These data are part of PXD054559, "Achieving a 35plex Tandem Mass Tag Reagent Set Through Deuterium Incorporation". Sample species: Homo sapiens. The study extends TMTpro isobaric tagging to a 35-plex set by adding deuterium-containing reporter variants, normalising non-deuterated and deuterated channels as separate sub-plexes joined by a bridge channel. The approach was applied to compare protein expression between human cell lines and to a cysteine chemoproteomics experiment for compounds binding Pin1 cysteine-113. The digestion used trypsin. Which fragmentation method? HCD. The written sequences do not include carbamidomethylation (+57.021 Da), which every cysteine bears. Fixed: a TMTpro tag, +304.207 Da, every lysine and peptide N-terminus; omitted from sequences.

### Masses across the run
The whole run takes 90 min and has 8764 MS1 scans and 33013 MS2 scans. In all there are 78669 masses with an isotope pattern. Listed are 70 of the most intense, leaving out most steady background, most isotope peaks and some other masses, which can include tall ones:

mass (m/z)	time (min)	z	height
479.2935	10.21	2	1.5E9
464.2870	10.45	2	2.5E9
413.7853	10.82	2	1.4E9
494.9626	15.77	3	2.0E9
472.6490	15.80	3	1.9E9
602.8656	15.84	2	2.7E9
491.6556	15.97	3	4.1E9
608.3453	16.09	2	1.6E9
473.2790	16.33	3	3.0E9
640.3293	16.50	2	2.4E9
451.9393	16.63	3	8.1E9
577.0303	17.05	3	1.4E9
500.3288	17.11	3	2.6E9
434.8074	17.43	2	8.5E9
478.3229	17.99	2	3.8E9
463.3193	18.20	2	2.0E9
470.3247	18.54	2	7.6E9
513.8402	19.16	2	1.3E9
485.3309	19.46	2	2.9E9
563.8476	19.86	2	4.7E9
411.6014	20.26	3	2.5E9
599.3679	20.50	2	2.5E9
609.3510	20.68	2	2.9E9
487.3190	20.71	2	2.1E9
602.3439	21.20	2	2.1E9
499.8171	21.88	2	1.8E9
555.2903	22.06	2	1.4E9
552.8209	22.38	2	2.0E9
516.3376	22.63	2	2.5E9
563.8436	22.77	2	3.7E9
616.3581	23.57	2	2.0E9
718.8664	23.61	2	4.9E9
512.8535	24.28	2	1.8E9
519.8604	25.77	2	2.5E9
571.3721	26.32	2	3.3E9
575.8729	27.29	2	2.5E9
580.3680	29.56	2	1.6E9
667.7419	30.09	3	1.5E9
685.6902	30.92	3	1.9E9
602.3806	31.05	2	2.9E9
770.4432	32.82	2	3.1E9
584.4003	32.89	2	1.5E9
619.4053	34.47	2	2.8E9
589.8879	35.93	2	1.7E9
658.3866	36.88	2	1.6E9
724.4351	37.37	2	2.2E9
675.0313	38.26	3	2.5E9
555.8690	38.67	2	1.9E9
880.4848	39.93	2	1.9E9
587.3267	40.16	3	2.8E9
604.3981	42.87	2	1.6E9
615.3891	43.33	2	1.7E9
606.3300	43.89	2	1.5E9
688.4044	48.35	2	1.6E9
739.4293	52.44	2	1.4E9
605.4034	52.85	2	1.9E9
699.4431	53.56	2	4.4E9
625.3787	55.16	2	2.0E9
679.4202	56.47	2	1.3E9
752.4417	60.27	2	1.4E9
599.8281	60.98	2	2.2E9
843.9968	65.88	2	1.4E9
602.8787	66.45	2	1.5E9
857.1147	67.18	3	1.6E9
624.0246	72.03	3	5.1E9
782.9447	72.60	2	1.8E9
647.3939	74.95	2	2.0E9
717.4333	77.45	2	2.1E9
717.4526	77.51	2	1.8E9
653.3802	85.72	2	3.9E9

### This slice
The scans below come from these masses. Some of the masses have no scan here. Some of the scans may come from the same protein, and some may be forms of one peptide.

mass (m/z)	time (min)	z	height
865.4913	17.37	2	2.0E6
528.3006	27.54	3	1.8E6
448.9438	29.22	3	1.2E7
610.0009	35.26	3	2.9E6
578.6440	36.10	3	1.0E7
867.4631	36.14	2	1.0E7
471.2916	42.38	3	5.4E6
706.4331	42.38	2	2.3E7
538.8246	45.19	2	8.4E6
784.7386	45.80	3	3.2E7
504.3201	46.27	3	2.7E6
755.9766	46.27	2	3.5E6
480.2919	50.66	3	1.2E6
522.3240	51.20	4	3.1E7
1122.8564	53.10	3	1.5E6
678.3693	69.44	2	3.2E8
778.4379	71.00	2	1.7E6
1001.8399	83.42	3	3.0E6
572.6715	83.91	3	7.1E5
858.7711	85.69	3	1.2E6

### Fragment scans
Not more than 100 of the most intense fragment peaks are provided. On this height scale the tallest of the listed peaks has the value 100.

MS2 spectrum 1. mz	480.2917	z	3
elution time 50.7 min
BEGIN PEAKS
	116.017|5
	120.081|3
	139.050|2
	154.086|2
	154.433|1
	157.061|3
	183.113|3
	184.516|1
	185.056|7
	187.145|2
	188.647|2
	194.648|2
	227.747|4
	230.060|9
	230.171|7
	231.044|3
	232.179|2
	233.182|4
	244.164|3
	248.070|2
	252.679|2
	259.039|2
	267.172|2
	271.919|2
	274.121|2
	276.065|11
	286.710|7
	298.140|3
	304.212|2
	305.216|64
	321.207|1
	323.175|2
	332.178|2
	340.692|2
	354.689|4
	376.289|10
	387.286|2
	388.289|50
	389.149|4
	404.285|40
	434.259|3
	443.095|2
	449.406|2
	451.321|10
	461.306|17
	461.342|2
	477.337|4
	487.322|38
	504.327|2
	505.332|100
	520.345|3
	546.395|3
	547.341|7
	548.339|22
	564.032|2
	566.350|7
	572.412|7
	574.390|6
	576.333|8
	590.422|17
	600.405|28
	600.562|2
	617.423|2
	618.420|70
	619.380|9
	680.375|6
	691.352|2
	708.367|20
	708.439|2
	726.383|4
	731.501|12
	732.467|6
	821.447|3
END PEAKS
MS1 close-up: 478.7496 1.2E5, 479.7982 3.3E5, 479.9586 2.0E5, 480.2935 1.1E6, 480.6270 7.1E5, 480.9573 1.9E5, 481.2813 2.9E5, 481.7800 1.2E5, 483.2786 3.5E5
Identified fragments:
505.332 b2
618.420 b3
305.216 tag ion
404.285 b1
487.322 b2-H2O
600.405 b3-H2O
548.339 y2
708.367 y3
590.422 a3
731.501 b4
376.289 a1
451.321 y1
477.337 a2
354.689 y3++
821.447 y4
274.121 internal-LC
Peptide: VTILCD[-18.0106]K - 0.90
From: Polyadenylate-binding protein 2 (PABPN1, Q86U42) (or a close relative)

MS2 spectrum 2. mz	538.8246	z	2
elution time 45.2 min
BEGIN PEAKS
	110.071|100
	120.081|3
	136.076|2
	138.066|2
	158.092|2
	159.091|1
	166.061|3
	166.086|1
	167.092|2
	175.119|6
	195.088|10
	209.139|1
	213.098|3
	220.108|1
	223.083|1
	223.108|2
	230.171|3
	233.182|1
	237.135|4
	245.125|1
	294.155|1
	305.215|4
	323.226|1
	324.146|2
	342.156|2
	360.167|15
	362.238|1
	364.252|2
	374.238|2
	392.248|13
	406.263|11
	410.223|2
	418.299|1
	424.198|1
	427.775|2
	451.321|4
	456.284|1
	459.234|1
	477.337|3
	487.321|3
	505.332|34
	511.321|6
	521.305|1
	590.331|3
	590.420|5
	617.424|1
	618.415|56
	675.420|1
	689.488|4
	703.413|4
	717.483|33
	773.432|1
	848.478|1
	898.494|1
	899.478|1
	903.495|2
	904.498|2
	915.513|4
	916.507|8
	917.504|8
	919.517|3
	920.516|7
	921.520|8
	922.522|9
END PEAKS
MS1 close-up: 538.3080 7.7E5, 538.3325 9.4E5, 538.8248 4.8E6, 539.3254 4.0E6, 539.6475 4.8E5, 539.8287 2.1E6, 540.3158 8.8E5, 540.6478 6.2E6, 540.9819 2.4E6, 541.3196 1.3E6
Identified fragments:
110.071 immonium H
618.415 b3
505.332 b2
717.483 b4
360.167 y3
406.263 b1
195.088 internal-HG
590.420 a3
237.135 internal-VH
305.215 tag ion
689.488 a4
487.321 b2-H2O
120.081 immonium F
477.337 a2
342.156 y3-H2O
427.775 b5++
167.092 internal-HG-CO
223.108 y2
456.284 b6++
166.086 y1
459.234 y4
209.139 internal-VH-CO
294.155 internal-VHG
Peptide: TVIVHGF - 0.98
From: Isoleucine--tRNA ligase, mitochondrial (IARS2, Q9NSE4)

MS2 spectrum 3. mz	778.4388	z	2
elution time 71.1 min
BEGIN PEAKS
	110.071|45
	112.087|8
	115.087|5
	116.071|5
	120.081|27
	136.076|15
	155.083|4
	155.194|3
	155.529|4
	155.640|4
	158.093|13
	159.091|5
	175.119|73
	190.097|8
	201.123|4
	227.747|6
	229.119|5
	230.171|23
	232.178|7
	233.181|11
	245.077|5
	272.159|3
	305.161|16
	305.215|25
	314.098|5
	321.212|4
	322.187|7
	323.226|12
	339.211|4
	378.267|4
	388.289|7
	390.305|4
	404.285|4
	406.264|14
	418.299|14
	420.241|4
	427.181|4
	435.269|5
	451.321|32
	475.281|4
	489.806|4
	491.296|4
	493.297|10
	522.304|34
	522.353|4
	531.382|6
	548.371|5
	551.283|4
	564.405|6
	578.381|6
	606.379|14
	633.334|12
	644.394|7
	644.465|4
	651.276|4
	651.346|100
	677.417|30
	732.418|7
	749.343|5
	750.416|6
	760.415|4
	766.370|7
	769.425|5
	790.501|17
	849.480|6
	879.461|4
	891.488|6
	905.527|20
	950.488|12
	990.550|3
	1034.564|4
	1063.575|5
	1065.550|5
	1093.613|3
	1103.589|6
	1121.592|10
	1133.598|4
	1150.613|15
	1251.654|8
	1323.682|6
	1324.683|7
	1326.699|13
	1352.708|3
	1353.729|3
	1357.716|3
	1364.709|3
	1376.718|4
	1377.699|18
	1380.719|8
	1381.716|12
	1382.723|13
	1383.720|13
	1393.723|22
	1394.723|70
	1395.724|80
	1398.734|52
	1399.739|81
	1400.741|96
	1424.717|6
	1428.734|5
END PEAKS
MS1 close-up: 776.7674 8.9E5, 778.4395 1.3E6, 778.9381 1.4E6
Identified fragments:
651.346 y5
175.119 y1
522.304 y4
677.417 b4
120.081 immonium F
305.215 tag ion
905.527 b6
790.501 b5
305.161 y2-NH3
1150.613 y10
606.379 b3
406.264 b1
158.093 y1-NH3
950.488 y8
633.334 y5-H2O
493.297 b2
1121.592 b8
112.087 immonium R-NH3
322.187 y2
766.370 y6
1103.589 b8-H2O
578.381 a3
1063.575 y9
769.425 p-H2O++
749.343 y6-NH3
435.269 y3
879.461 y7
1034.564 b7
475.281 b2-H2O
378.267 a1
1133.598 y10-NH3
272.159 internal-SLA
1093.613 a8
Peptide: TSLALDESLFR - 0.99
From: Polyadenylate-binding protein 2 (PABPN1, Q86U42) (or a close relative)

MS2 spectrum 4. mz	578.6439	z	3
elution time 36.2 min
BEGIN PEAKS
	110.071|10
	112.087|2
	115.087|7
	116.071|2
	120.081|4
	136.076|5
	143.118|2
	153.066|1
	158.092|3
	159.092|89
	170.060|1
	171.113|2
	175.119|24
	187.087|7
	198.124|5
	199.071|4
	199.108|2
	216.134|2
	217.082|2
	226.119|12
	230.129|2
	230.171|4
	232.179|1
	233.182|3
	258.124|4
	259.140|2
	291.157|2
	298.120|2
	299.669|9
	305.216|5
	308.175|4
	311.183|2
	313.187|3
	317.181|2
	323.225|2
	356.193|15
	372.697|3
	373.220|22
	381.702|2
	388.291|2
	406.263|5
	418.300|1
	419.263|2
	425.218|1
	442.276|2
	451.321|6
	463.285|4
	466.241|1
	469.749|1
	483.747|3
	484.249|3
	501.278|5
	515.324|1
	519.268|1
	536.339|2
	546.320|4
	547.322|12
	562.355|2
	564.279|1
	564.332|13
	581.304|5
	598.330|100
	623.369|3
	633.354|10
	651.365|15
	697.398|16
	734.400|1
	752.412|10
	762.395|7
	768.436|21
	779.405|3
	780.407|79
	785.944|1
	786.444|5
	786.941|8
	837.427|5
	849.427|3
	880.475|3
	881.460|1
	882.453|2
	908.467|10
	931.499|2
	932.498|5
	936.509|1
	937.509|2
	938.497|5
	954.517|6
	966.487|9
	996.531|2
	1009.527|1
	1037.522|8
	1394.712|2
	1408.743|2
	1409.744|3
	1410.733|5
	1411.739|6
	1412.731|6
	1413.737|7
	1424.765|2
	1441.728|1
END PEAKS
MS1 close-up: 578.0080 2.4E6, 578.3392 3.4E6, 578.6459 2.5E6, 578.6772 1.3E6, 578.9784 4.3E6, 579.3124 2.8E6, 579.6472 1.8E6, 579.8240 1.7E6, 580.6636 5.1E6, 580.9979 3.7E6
Identified fragments:
598.330 y5
159.092 immonium W
780.407 b5
175.119 y1
373.220 y3
768.436 y7
697.398 y6
356.193 y3-NH3
651.365 b4
564.332 b3
226.119 internal-PQ
633.354 b4-H2O
752.412 a5
966.487 b6
299.669 y5++
1037.522 b7
762.395 b5-H2O
954.517 y8
406.263 b1
198.124 internal-PQ-CO
938.497 a6
305.216 tag ion
581.304 y5-NH3
501.278 y4
463.285 b2
258.124 internal-WA
199.071 internal-SE-H2O
546.320 b3-H2O
484.249 y4-NH3
158.092 y1-NH3
623.369 a4
199.108 internal-PT
112.087 immonium R-NH3
230.129 internal-WA-CO
259.140 y2-NH3
217.082 internal-SE
536.339 a3
143.118 internal-AV-CO
171.113 internal-AV
291.157 y5-NH3++
936.509 y8-H2O
1009.527 a7
1441.728 b11-NH3
Peptide: TGTSEWAVPQPTR - 0.99
From: Intersectin-2 (ITSN2, Q9NZM3)

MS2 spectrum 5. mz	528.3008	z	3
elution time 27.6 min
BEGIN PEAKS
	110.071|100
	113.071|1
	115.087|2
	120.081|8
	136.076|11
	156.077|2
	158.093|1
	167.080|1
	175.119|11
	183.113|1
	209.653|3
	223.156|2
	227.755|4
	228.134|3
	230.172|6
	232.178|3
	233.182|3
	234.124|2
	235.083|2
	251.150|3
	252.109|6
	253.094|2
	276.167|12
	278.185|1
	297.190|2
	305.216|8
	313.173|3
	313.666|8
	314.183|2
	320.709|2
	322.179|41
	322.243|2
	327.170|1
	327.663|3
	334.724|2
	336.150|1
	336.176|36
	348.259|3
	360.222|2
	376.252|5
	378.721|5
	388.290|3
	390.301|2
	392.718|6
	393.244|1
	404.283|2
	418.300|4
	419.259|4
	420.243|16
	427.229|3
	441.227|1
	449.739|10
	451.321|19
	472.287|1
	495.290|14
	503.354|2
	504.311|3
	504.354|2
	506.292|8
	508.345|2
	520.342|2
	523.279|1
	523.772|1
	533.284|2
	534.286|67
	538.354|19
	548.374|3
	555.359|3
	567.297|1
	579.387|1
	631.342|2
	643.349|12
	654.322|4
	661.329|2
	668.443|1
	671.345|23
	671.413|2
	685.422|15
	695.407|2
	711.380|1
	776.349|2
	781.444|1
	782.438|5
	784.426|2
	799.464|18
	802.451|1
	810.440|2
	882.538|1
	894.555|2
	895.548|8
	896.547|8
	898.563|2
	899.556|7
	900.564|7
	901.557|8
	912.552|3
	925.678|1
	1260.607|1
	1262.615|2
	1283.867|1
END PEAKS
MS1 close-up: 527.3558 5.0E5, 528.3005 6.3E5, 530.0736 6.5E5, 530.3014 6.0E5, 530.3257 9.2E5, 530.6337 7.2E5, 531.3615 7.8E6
Identified fragments:
110.071 immonium H
534.286 b2
336.176 b3++
671.345 b3
538.354 y2
451.321 y1
799.464 y4
420.243 b1
685.422 y3
643.349 a3
449.739 b5++
305.216 tag ion
120.081 immonium F
506.292 a2
392.718 b4++
252.109 internal-NH
782.438 y4-NH3
654.322 b3-NH3
327.663 b3-NH3++
251.150 internal-HL
912.552 y5
228.134 internal-LN
784.426 b4
223.156 internal-HL-CO
520.342 y2-H2O
441.227 b5-NH3++
327.170 b3-H2O++
523.279 b6++
Peptide: DNHLNFSK - 0.99
From: Intersectin-2 (ITSN2, Q9NZM3)

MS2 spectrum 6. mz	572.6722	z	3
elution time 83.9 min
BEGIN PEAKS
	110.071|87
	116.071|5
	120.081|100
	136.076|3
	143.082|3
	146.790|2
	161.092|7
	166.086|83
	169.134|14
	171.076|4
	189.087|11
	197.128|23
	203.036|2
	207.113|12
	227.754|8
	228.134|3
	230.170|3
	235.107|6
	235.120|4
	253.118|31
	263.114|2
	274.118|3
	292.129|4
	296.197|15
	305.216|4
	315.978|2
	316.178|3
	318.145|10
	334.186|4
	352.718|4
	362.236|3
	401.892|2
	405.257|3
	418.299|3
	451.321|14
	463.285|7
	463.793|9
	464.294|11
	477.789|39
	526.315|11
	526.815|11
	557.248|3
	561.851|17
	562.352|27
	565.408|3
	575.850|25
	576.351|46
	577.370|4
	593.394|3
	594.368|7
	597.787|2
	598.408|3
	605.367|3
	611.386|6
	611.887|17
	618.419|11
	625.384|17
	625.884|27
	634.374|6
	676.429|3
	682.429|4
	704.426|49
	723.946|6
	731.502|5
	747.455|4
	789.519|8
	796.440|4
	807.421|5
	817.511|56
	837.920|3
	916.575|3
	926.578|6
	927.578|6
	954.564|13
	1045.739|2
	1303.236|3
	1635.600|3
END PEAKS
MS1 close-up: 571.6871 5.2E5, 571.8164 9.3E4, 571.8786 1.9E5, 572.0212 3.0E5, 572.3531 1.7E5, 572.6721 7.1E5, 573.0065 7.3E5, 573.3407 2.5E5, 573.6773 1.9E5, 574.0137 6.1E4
Identified fragments:
120.081 immonium F
110.071 immonium H
166.086 y1
817.511 b5
704.426 b4
477.789 b6++
253.118 y2
575.850 b8++
197.128 internal-PV
625.384 b9++
296.197 internal-PVV
169.134 internal-PV-CO
954.564 b6
526.815 b7++ M+1
526.315 b7++
189.087 internal-TS
789.519 a5
463.285 b2
161.092 internal-TS-CO
235.107 y2-H2O
927.578 a6 M+1
926.578 a6
305.216 tag ion
235.120 internal-HP
171.076 internal-TS-H2O
334.186 internal-HPV
676.429 a4
362.236 b1
Peptide: GTLQIHPVVITSF - 0.99
From: Lymphoid-specific helicase (HELLS, Q9NRZ9)

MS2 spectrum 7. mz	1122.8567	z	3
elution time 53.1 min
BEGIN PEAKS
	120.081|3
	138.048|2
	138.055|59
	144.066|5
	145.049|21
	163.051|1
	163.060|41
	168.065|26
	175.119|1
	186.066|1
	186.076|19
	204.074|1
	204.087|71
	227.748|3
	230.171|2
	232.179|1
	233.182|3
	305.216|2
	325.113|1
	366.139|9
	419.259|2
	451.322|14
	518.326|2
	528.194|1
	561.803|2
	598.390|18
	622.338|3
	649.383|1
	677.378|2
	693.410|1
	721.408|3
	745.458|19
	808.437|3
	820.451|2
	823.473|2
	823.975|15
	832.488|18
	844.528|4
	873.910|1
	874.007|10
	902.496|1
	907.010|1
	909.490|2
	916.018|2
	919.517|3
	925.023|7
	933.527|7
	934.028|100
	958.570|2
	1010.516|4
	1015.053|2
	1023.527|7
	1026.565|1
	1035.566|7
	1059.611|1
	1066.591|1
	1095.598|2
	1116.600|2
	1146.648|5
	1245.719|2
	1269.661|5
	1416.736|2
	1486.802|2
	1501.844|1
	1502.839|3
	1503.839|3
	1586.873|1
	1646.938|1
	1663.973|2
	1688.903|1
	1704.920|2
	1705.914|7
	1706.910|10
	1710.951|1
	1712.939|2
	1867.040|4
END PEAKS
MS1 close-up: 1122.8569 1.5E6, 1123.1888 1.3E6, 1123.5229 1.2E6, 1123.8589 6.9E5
Identified fragments:
934.028 Y1++
204.087 ox HexNAc
138.055 ox HexNAc fragment
168.065 ox HexNAc-2H2O
745.458 y3
186.076 ox HexNAc-H2O
598.390 y2
832.488 Y0++
451.322 y1
366.139 ox HexHexNAc
1035.566 Y2++
144.066 ox HexNAc fragment
1146.648 y7
844.528 y4
1867.040 Y1
120.081 immonium F
919.517 b6
958.570 y5
305.216 tag ion
518.326 b2
1245.719 y8
820.451 b5
1663.973 Y0
419.259 b1
1116.600 Y3++
528.194 ox Hex2HexNAc
902.496 b6-NH3
1066.591 b7
1059.611 y6
Peptide: N[+1702.5813]VSTNVFFK - 0.90
From: CD109 antigen (CD109, Q6YHK3)

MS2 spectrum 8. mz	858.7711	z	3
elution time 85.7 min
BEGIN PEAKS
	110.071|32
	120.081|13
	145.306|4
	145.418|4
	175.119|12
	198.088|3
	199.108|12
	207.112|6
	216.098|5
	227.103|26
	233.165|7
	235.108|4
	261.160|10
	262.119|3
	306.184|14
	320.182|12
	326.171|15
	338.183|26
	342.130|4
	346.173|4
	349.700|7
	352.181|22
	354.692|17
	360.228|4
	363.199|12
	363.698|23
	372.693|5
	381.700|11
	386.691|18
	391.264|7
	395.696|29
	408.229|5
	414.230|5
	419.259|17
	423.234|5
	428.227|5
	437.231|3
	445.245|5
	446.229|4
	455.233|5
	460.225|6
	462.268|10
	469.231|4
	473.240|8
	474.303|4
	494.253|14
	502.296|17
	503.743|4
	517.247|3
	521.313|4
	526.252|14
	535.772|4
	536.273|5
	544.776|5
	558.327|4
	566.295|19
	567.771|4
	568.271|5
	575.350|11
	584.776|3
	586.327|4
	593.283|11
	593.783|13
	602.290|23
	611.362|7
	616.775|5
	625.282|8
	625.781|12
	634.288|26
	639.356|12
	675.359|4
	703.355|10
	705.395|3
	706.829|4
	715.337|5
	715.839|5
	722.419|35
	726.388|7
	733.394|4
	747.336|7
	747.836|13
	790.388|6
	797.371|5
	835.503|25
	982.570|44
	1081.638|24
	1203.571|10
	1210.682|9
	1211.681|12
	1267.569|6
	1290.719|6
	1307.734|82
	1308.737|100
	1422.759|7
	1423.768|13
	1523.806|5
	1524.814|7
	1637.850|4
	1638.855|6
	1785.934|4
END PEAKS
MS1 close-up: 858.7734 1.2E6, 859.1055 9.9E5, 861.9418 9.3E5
Identified fragments:
1308.737 y11 M+1
1307.734 y11
982.570 y8
722.419 y6
110.071 immonium H
395.696 b4++
227.103 internal-PE
634.288 b8++
835.503 y7
1081.638 y9
352.181 b3++
566.295 b2
386.691 b4-H2O++
419.259 b1
502.296 b2-CH4SO
326.171 internal-PEV
526.252 b6++
120.081 immonium F
747.836 b10++ M+1
639.356 b3-CH4SO
175.119 y1
363.199 y3
625.781 b8-NH3++
1211.681 y10 M+1
199.108 internal-PE-CO
575.350 y5
462.268 y4
1203.571 b8-CH4SO
703.355 b3
261.160 internal-FI
1210.682 y10
473.240 internal-PEVF
625.282 b8-H2O++
747.336 b10++
1422.759 y12
726.388 b4-CH4SO
1524.814 y13 M+1
233.165 internal-FI-CO
391.264 a1
207.112 internal-SF-CO
1267.569 b8
460.225 b5-H2O++
1638.855 y14 M+1
1290.719 y11-NH3
790.388 b4
1523.806 y13
408.229 internal-FIF
568.271 b7-H2O++ M+1
445.245 y4-NH3
216.098 internal-NT
346.173 y3-NH3
360.228 internal-VFI
733.394 internal-PEVFIF
586.327 internal-PEVFI
1637.850 y14
469.231 b5++
675.359 a3
342.130 internal-DPE
235.108 internal-SF
558.327 y5-NH3
521.313 internal-FIFL
567.771 b7-H2O++
517.247 b6-H2O++
198.088 internal-NT-H2O
705.395 y6-NH3
262.119 internal-FN
Peptide: NM[+15.9949]HSFNTDPEVFIFLVSTR - 0.99
From: Lymphoid-specific helicase (HELLS, Q9NRZ9)

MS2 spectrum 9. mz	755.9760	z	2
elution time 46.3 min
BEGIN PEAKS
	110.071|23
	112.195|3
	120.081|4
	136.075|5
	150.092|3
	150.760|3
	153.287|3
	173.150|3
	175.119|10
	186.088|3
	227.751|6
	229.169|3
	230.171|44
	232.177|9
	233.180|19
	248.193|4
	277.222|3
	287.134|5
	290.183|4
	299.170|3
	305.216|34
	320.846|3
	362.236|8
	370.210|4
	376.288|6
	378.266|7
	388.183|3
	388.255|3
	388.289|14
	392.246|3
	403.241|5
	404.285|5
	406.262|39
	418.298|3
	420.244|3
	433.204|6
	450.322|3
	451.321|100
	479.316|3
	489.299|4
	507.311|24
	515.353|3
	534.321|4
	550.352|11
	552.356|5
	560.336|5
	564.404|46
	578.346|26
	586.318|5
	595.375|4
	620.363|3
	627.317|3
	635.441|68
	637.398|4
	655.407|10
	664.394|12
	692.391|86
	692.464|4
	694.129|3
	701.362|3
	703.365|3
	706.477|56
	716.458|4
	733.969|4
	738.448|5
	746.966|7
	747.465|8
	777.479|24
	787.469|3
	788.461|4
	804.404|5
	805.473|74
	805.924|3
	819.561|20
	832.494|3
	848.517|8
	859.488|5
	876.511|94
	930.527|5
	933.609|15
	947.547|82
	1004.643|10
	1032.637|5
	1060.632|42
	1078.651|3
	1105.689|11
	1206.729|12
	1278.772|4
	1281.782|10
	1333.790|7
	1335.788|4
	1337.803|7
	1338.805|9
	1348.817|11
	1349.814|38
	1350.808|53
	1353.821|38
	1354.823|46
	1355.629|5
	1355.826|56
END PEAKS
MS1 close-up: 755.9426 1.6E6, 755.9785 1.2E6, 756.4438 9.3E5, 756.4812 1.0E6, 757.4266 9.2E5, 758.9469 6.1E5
Identified fragments:
451.321 y1
876.511 b6
692.391 b4
947.547 b7
805.473 b5
635.441 y3
706.477 y4
564.404 y2
1060.632 b8
406.262 b1
305.216 tag ion
578.346 b3
777.479 a5
507.311 b2
819.561 y5
933.609 y6
664.394 a4
550.352 a3
1105.689 y8
1004.643 y7
747.465 p-NH3++
848.517 a6
746.966 p-H2O++
378.266 a1
859.488 b6-NH3
1032.637 a8
560.336 b3-H2O
930.527 b7-NH3
287.134 internal-TAN
489.299 b2-H2O
370.210 internal-ANLA
479.316 a2
787.469 b5-H2O
299.170 internal-ANL
186.088 internal-AN
Peptide: TTANLAALK - 0.99
From: 3'-5' RNA helicase YTHDC2 (YTHDC2, Q9H6S0)

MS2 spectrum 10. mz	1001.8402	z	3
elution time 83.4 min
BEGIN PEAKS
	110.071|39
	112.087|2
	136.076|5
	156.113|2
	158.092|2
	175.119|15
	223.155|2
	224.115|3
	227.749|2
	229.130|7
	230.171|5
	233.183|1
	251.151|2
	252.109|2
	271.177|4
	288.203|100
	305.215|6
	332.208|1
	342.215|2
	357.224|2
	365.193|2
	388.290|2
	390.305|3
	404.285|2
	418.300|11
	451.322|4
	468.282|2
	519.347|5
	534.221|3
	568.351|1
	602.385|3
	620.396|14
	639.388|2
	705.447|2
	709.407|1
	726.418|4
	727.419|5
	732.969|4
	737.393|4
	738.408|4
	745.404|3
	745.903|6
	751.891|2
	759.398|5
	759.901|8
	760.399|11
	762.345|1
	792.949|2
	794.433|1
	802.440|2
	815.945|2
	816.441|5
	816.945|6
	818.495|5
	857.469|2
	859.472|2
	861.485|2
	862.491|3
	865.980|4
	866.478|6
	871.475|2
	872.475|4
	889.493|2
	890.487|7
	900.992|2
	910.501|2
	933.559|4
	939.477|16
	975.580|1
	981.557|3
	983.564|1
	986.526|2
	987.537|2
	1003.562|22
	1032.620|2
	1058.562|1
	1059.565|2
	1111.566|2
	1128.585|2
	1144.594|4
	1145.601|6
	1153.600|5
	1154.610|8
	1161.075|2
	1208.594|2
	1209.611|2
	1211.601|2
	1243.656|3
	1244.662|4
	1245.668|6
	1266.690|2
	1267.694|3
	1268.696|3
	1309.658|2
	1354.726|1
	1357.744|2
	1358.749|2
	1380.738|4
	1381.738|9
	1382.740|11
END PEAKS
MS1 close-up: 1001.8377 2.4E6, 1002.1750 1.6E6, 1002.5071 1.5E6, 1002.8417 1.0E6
Identified fragments: none made
Peptide: unassigned

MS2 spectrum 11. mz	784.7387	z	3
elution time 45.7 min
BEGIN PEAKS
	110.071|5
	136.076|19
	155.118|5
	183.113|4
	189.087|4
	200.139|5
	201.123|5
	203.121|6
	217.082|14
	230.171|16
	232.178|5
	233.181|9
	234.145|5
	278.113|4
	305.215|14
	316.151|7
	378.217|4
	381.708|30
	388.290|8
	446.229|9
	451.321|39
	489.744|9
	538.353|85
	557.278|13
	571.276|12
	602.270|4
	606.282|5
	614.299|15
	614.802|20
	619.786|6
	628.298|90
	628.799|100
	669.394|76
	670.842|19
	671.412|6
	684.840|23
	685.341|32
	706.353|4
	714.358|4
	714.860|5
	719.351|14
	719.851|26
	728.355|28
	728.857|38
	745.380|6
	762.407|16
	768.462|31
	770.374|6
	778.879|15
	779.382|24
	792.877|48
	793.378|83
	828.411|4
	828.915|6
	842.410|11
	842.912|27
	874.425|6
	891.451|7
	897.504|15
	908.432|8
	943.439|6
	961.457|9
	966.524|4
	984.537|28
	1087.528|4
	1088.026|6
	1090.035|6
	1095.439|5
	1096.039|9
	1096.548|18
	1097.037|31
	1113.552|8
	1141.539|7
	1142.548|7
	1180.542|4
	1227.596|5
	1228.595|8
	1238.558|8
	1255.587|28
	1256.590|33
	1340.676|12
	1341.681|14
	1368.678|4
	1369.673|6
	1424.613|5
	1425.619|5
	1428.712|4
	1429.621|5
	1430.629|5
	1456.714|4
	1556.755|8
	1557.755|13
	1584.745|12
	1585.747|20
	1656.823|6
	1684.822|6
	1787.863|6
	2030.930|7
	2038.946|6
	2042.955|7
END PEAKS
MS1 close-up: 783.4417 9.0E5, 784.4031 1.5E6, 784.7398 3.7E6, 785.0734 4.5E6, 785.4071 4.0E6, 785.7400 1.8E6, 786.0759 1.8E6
Identified fragments:
628.799 b8++ M+1
628.298 b8++
538.353 y2
793.378 b11++ M+1
669.394 y3
792.877 b11++
451.321 y1
728.857 b10++ M+1
1256.590 b8 M+1
685.341 b9++ M+1
768.462 y4
381.708 b4++
1255.587 b8
984.537 y6
728.355 b10++
684.840 b9++
1585.747 b11 M+1
136.076 immonium Y
762.407 b4
897.504 y5
1341.681 a9 M+1
719.351 b10-H2O++
305.215 tag ion
217.082 internal-ES
1557.755 a11 M+1
1584.745 b11
1340.676 a9
571.276 b7++
842.410 b12++
961.457 b6-NH3
489.744 b6++
446.229 b5++
1113.552 a7
1238.558 b8-NH3
1556.755 a11
1142.548 b7 M+1
316.151 internal-SEV
891.451 b5
1141.539 b7
874.425 b5-NH3
1369.673 b9 M+1
619.786 b8-NH3++
745.380 b4-NH3
1227.596 a8
201.123 internal-IS
189.087 internal-ES-CO
278.113 internal-YN
183.113 internal-IS-H2O
1368.678 b9
966.524 y6-H2O
Peptide: GREDESYNISEVMSK - 0.99
From: Lymphoid-specific helicase (HELLS, Q9NRZ9)

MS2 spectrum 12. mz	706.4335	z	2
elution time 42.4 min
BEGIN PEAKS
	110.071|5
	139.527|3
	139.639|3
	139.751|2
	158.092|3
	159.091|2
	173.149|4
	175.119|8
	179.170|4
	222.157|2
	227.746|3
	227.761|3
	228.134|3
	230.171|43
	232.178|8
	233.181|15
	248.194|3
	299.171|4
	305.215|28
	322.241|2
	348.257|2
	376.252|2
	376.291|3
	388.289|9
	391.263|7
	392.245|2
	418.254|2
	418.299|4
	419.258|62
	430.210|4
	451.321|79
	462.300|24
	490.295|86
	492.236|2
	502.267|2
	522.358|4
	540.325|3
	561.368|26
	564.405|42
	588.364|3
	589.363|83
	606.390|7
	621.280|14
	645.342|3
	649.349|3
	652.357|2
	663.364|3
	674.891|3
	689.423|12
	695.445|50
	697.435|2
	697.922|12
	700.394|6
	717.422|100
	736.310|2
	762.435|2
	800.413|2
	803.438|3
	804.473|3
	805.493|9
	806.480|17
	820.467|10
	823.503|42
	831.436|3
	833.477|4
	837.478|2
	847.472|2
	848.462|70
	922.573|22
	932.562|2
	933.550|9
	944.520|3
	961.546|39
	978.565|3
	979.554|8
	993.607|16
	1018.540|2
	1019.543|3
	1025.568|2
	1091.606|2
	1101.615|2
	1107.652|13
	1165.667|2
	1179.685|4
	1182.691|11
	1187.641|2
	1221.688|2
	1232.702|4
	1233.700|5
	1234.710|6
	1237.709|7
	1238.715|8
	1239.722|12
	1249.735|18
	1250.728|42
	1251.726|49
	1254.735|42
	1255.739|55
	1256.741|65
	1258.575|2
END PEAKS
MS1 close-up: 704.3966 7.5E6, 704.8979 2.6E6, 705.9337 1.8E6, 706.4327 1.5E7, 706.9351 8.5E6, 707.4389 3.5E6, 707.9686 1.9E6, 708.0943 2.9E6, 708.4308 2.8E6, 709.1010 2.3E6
Identified fragments:
717.422 b4
490.295 b2
589.363 b3
451.321 y1
848.462 b5
419.258 b1
695.445 y3
823.503 y4
564.405 y2
961.546 b6
305.215 tag ion
561.368 a3
462.300 a2
922.573 y5
806.480 y4-NH3
993.607 y6
689.423 a4
697.922 p-NH3++
820.467 a5
805.493 y4-H2O
933.550 a6
391.263 a1
700.394 b4-NH3
299.171 internal-AVQ
430.210 internal-AVQM
831.436 b5-NH3
944.520 b6-NH3
228.134 internal-VQ
697.435 p-H2O++
Peptide: NAVQMLK - 0.99
From: 3'-5' RNA helicase YTHDC2 (YTHDC2, Q9H6S0)

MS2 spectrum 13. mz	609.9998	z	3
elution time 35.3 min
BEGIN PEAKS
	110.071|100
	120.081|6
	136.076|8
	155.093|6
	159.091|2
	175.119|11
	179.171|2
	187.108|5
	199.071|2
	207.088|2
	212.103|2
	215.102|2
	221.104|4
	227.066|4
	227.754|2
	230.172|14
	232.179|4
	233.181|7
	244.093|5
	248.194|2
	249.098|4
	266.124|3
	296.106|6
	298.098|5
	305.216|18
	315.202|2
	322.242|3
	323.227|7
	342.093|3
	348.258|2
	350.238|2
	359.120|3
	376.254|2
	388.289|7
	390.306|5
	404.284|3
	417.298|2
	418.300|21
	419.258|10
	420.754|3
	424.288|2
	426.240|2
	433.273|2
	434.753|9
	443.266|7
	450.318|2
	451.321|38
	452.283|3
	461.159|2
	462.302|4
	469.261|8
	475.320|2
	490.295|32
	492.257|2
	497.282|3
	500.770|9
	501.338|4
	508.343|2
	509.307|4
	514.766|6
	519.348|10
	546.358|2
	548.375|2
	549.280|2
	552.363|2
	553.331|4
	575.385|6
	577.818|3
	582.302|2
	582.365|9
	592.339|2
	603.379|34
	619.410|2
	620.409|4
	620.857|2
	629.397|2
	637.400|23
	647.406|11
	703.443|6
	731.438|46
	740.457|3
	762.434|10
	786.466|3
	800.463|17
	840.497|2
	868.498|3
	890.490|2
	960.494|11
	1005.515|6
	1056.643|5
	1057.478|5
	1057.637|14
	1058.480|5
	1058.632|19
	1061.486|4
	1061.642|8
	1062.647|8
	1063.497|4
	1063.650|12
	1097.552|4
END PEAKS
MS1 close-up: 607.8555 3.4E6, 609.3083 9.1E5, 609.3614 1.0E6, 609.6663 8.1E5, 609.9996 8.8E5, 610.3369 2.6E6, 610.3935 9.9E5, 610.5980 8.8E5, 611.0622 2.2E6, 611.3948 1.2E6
Identified fragments:
110.071 immonium H
731.438 b4
451.321 y1
603.379 b3
490.295 b2
637.400 y2
305.216 tag ion
800.463 y3
960.494 y4
419.258 b1
434.753 b5++
136.076 immonium Y
514.766 b6++
575.385 a3
703.443 a4
298.098 internal-HC
1097.552 y5
462.302 a2
868.498 b5
266.124 internal-QH
549.280 y5++
159.091 immonium W
426.240 b5-NH3++
840.497 a5
461.159 internal-HCY
Peptide: NALQHCYWK - 0.99
From: Lymphoid-specific helicase (HELLS, Q9NRZ9)

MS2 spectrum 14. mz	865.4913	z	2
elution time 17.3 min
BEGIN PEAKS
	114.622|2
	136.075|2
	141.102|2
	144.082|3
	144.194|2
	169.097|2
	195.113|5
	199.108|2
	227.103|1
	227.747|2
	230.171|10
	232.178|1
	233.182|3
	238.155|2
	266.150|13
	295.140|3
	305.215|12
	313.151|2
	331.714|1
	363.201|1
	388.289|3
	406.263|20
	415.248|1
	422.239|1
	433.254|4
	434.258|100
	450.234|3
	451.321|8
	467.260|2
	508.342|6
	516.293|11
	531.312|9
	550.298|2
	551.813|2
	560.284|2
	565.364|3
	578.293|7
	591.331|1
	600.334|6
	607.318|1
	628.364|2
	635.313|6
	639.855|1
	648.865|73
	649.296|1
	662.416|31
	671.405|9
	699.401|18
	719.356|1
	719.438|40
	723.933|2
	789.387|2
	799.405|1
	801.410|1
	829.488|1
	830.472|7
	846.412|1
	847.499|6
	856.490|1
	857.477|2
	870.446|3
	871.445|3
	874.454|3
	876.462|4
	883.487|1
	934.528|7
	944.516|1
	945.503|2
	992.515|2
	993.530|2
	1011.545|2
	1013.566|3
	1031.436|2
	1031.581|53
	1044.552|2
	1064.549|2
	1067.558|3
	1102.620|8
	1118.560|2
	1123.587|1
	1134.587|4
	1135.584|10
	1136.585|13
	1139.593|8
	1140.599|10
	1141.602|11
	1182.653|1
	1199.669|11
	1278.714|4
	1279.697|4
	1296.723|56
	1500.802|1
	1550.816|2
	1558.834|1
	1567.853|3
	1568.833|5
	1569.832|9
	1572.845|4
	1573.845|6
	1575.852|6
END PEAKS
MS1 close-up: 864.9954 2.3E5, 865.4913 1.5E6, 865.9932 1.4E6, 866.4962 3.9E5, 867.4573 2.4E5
Identified fragments:
434.258 b1
648.865 y11++
1296.723 y11
1031.581 y8
719.438 y5
662.416 y4
406.263 a1
699.401 b4
266.150 internal-PPA
305.215 tag ion
1199.669 y10
516.293 y8++
531.312 b2
671.405 a4
1102.620 y9
451.321 y1
830.472 y6-NH3
934.528 y7
578.293 internal-PPAPSQ
847.499 y6
600.334 y10++
508.342 y2
195.113 internal-PP
1278.714 y11-H2O
1279.697 y11-NH3
565.364 y3
1013.566 y8-H2O
450.234 internal-PPAPS
295.140 internal-PSQ-H2O
551.813 y9++
1011.545 b7
313.151 internal-PSQ
993.530 b7-H2O
169.097 internal-PA
141.102 internal-PA-CO
628.364 b3
591.331 y10-H2O++
1182.653 y10-NH3
856.490 p-H2O++
883.487 b6
363.201 internal-PPAP
639.855 y11-H2O++
Peptide: EPPAPSQGPGGK - 0.99
From: mRNA export factor GLE1 (GLE1, Q53GS7)

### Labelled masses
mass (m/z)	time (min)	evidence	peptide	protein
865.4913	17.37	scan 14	EPPAPSQGPGGK	GLE1
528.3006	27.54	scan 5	DNHLNFSK	ITSN2
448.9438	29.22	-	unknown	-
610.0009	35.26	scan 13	NALQHCYWK	HELLS
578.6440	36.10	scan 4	TGTSEWAVPQPTR	ITSN2
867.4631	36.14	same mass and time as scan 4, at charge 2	TGTSEWAVPQPTR	ITSN2
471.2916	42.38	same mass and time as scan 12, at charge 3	NAVQMLK	YTHDC2
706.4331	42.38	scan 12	NAVQMLK	YTHDC2
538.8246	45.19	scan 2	TVIVHGF	IARS2
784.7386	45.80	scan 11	GREDESYNISEVMSK	HELLS
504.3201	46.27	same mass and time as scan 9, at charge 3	TTANLAALK	YTHDC2
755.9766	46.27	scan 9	TTANLAALK	YTHDC2
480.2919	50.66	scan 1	VTILCD[-18.0106]K	PABPN1 (or a close relative)
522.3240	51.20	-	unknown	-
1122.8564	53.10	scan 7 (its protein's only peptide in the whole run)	N[+1702.5813]VSTNVFFK	CD109 (rests on one peptide)
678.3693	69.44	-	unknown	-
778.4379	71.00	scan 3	TSLALDESLFR	PABPN1 (or a close relative)
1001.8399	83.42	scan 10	unknown	-
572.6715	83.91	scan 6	GTLQIHPVVITSF	HELLS
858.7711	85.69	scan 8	NM[+15.9949]HSFNTDPEVFIFLVSTR	HELLS

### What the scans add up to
- Scans 1 and 3: 2 peptides of Polyadenylate-binding protein 2 (PABPN1, Q86U42). These scans cover residues 201-207 and 228-238 of its 306 residues. Each could also come from a close relative.
- Scans 4 and 5: 2 peptides of Intersectin-2 (ITSN2, Q9NZM3). These scans cover residues 233-245 and 914-921 of its 1697 residues.
- Scans 6, 8, 11 and 13: 4 peptides of Lymphoid-specific helicase (HELLS, Q9NRZ9). These scans cover residues 130-144, 321-333, 341-349 and 657-675 of its 838 residues.
- Scans 9 and 12: 2 peptides of 3'-5' RNA helicase YTHDC2 (YTHDC2, Q9H6S0). These scans cover residues 808-814 and 1098-1106 of its 1430 residues.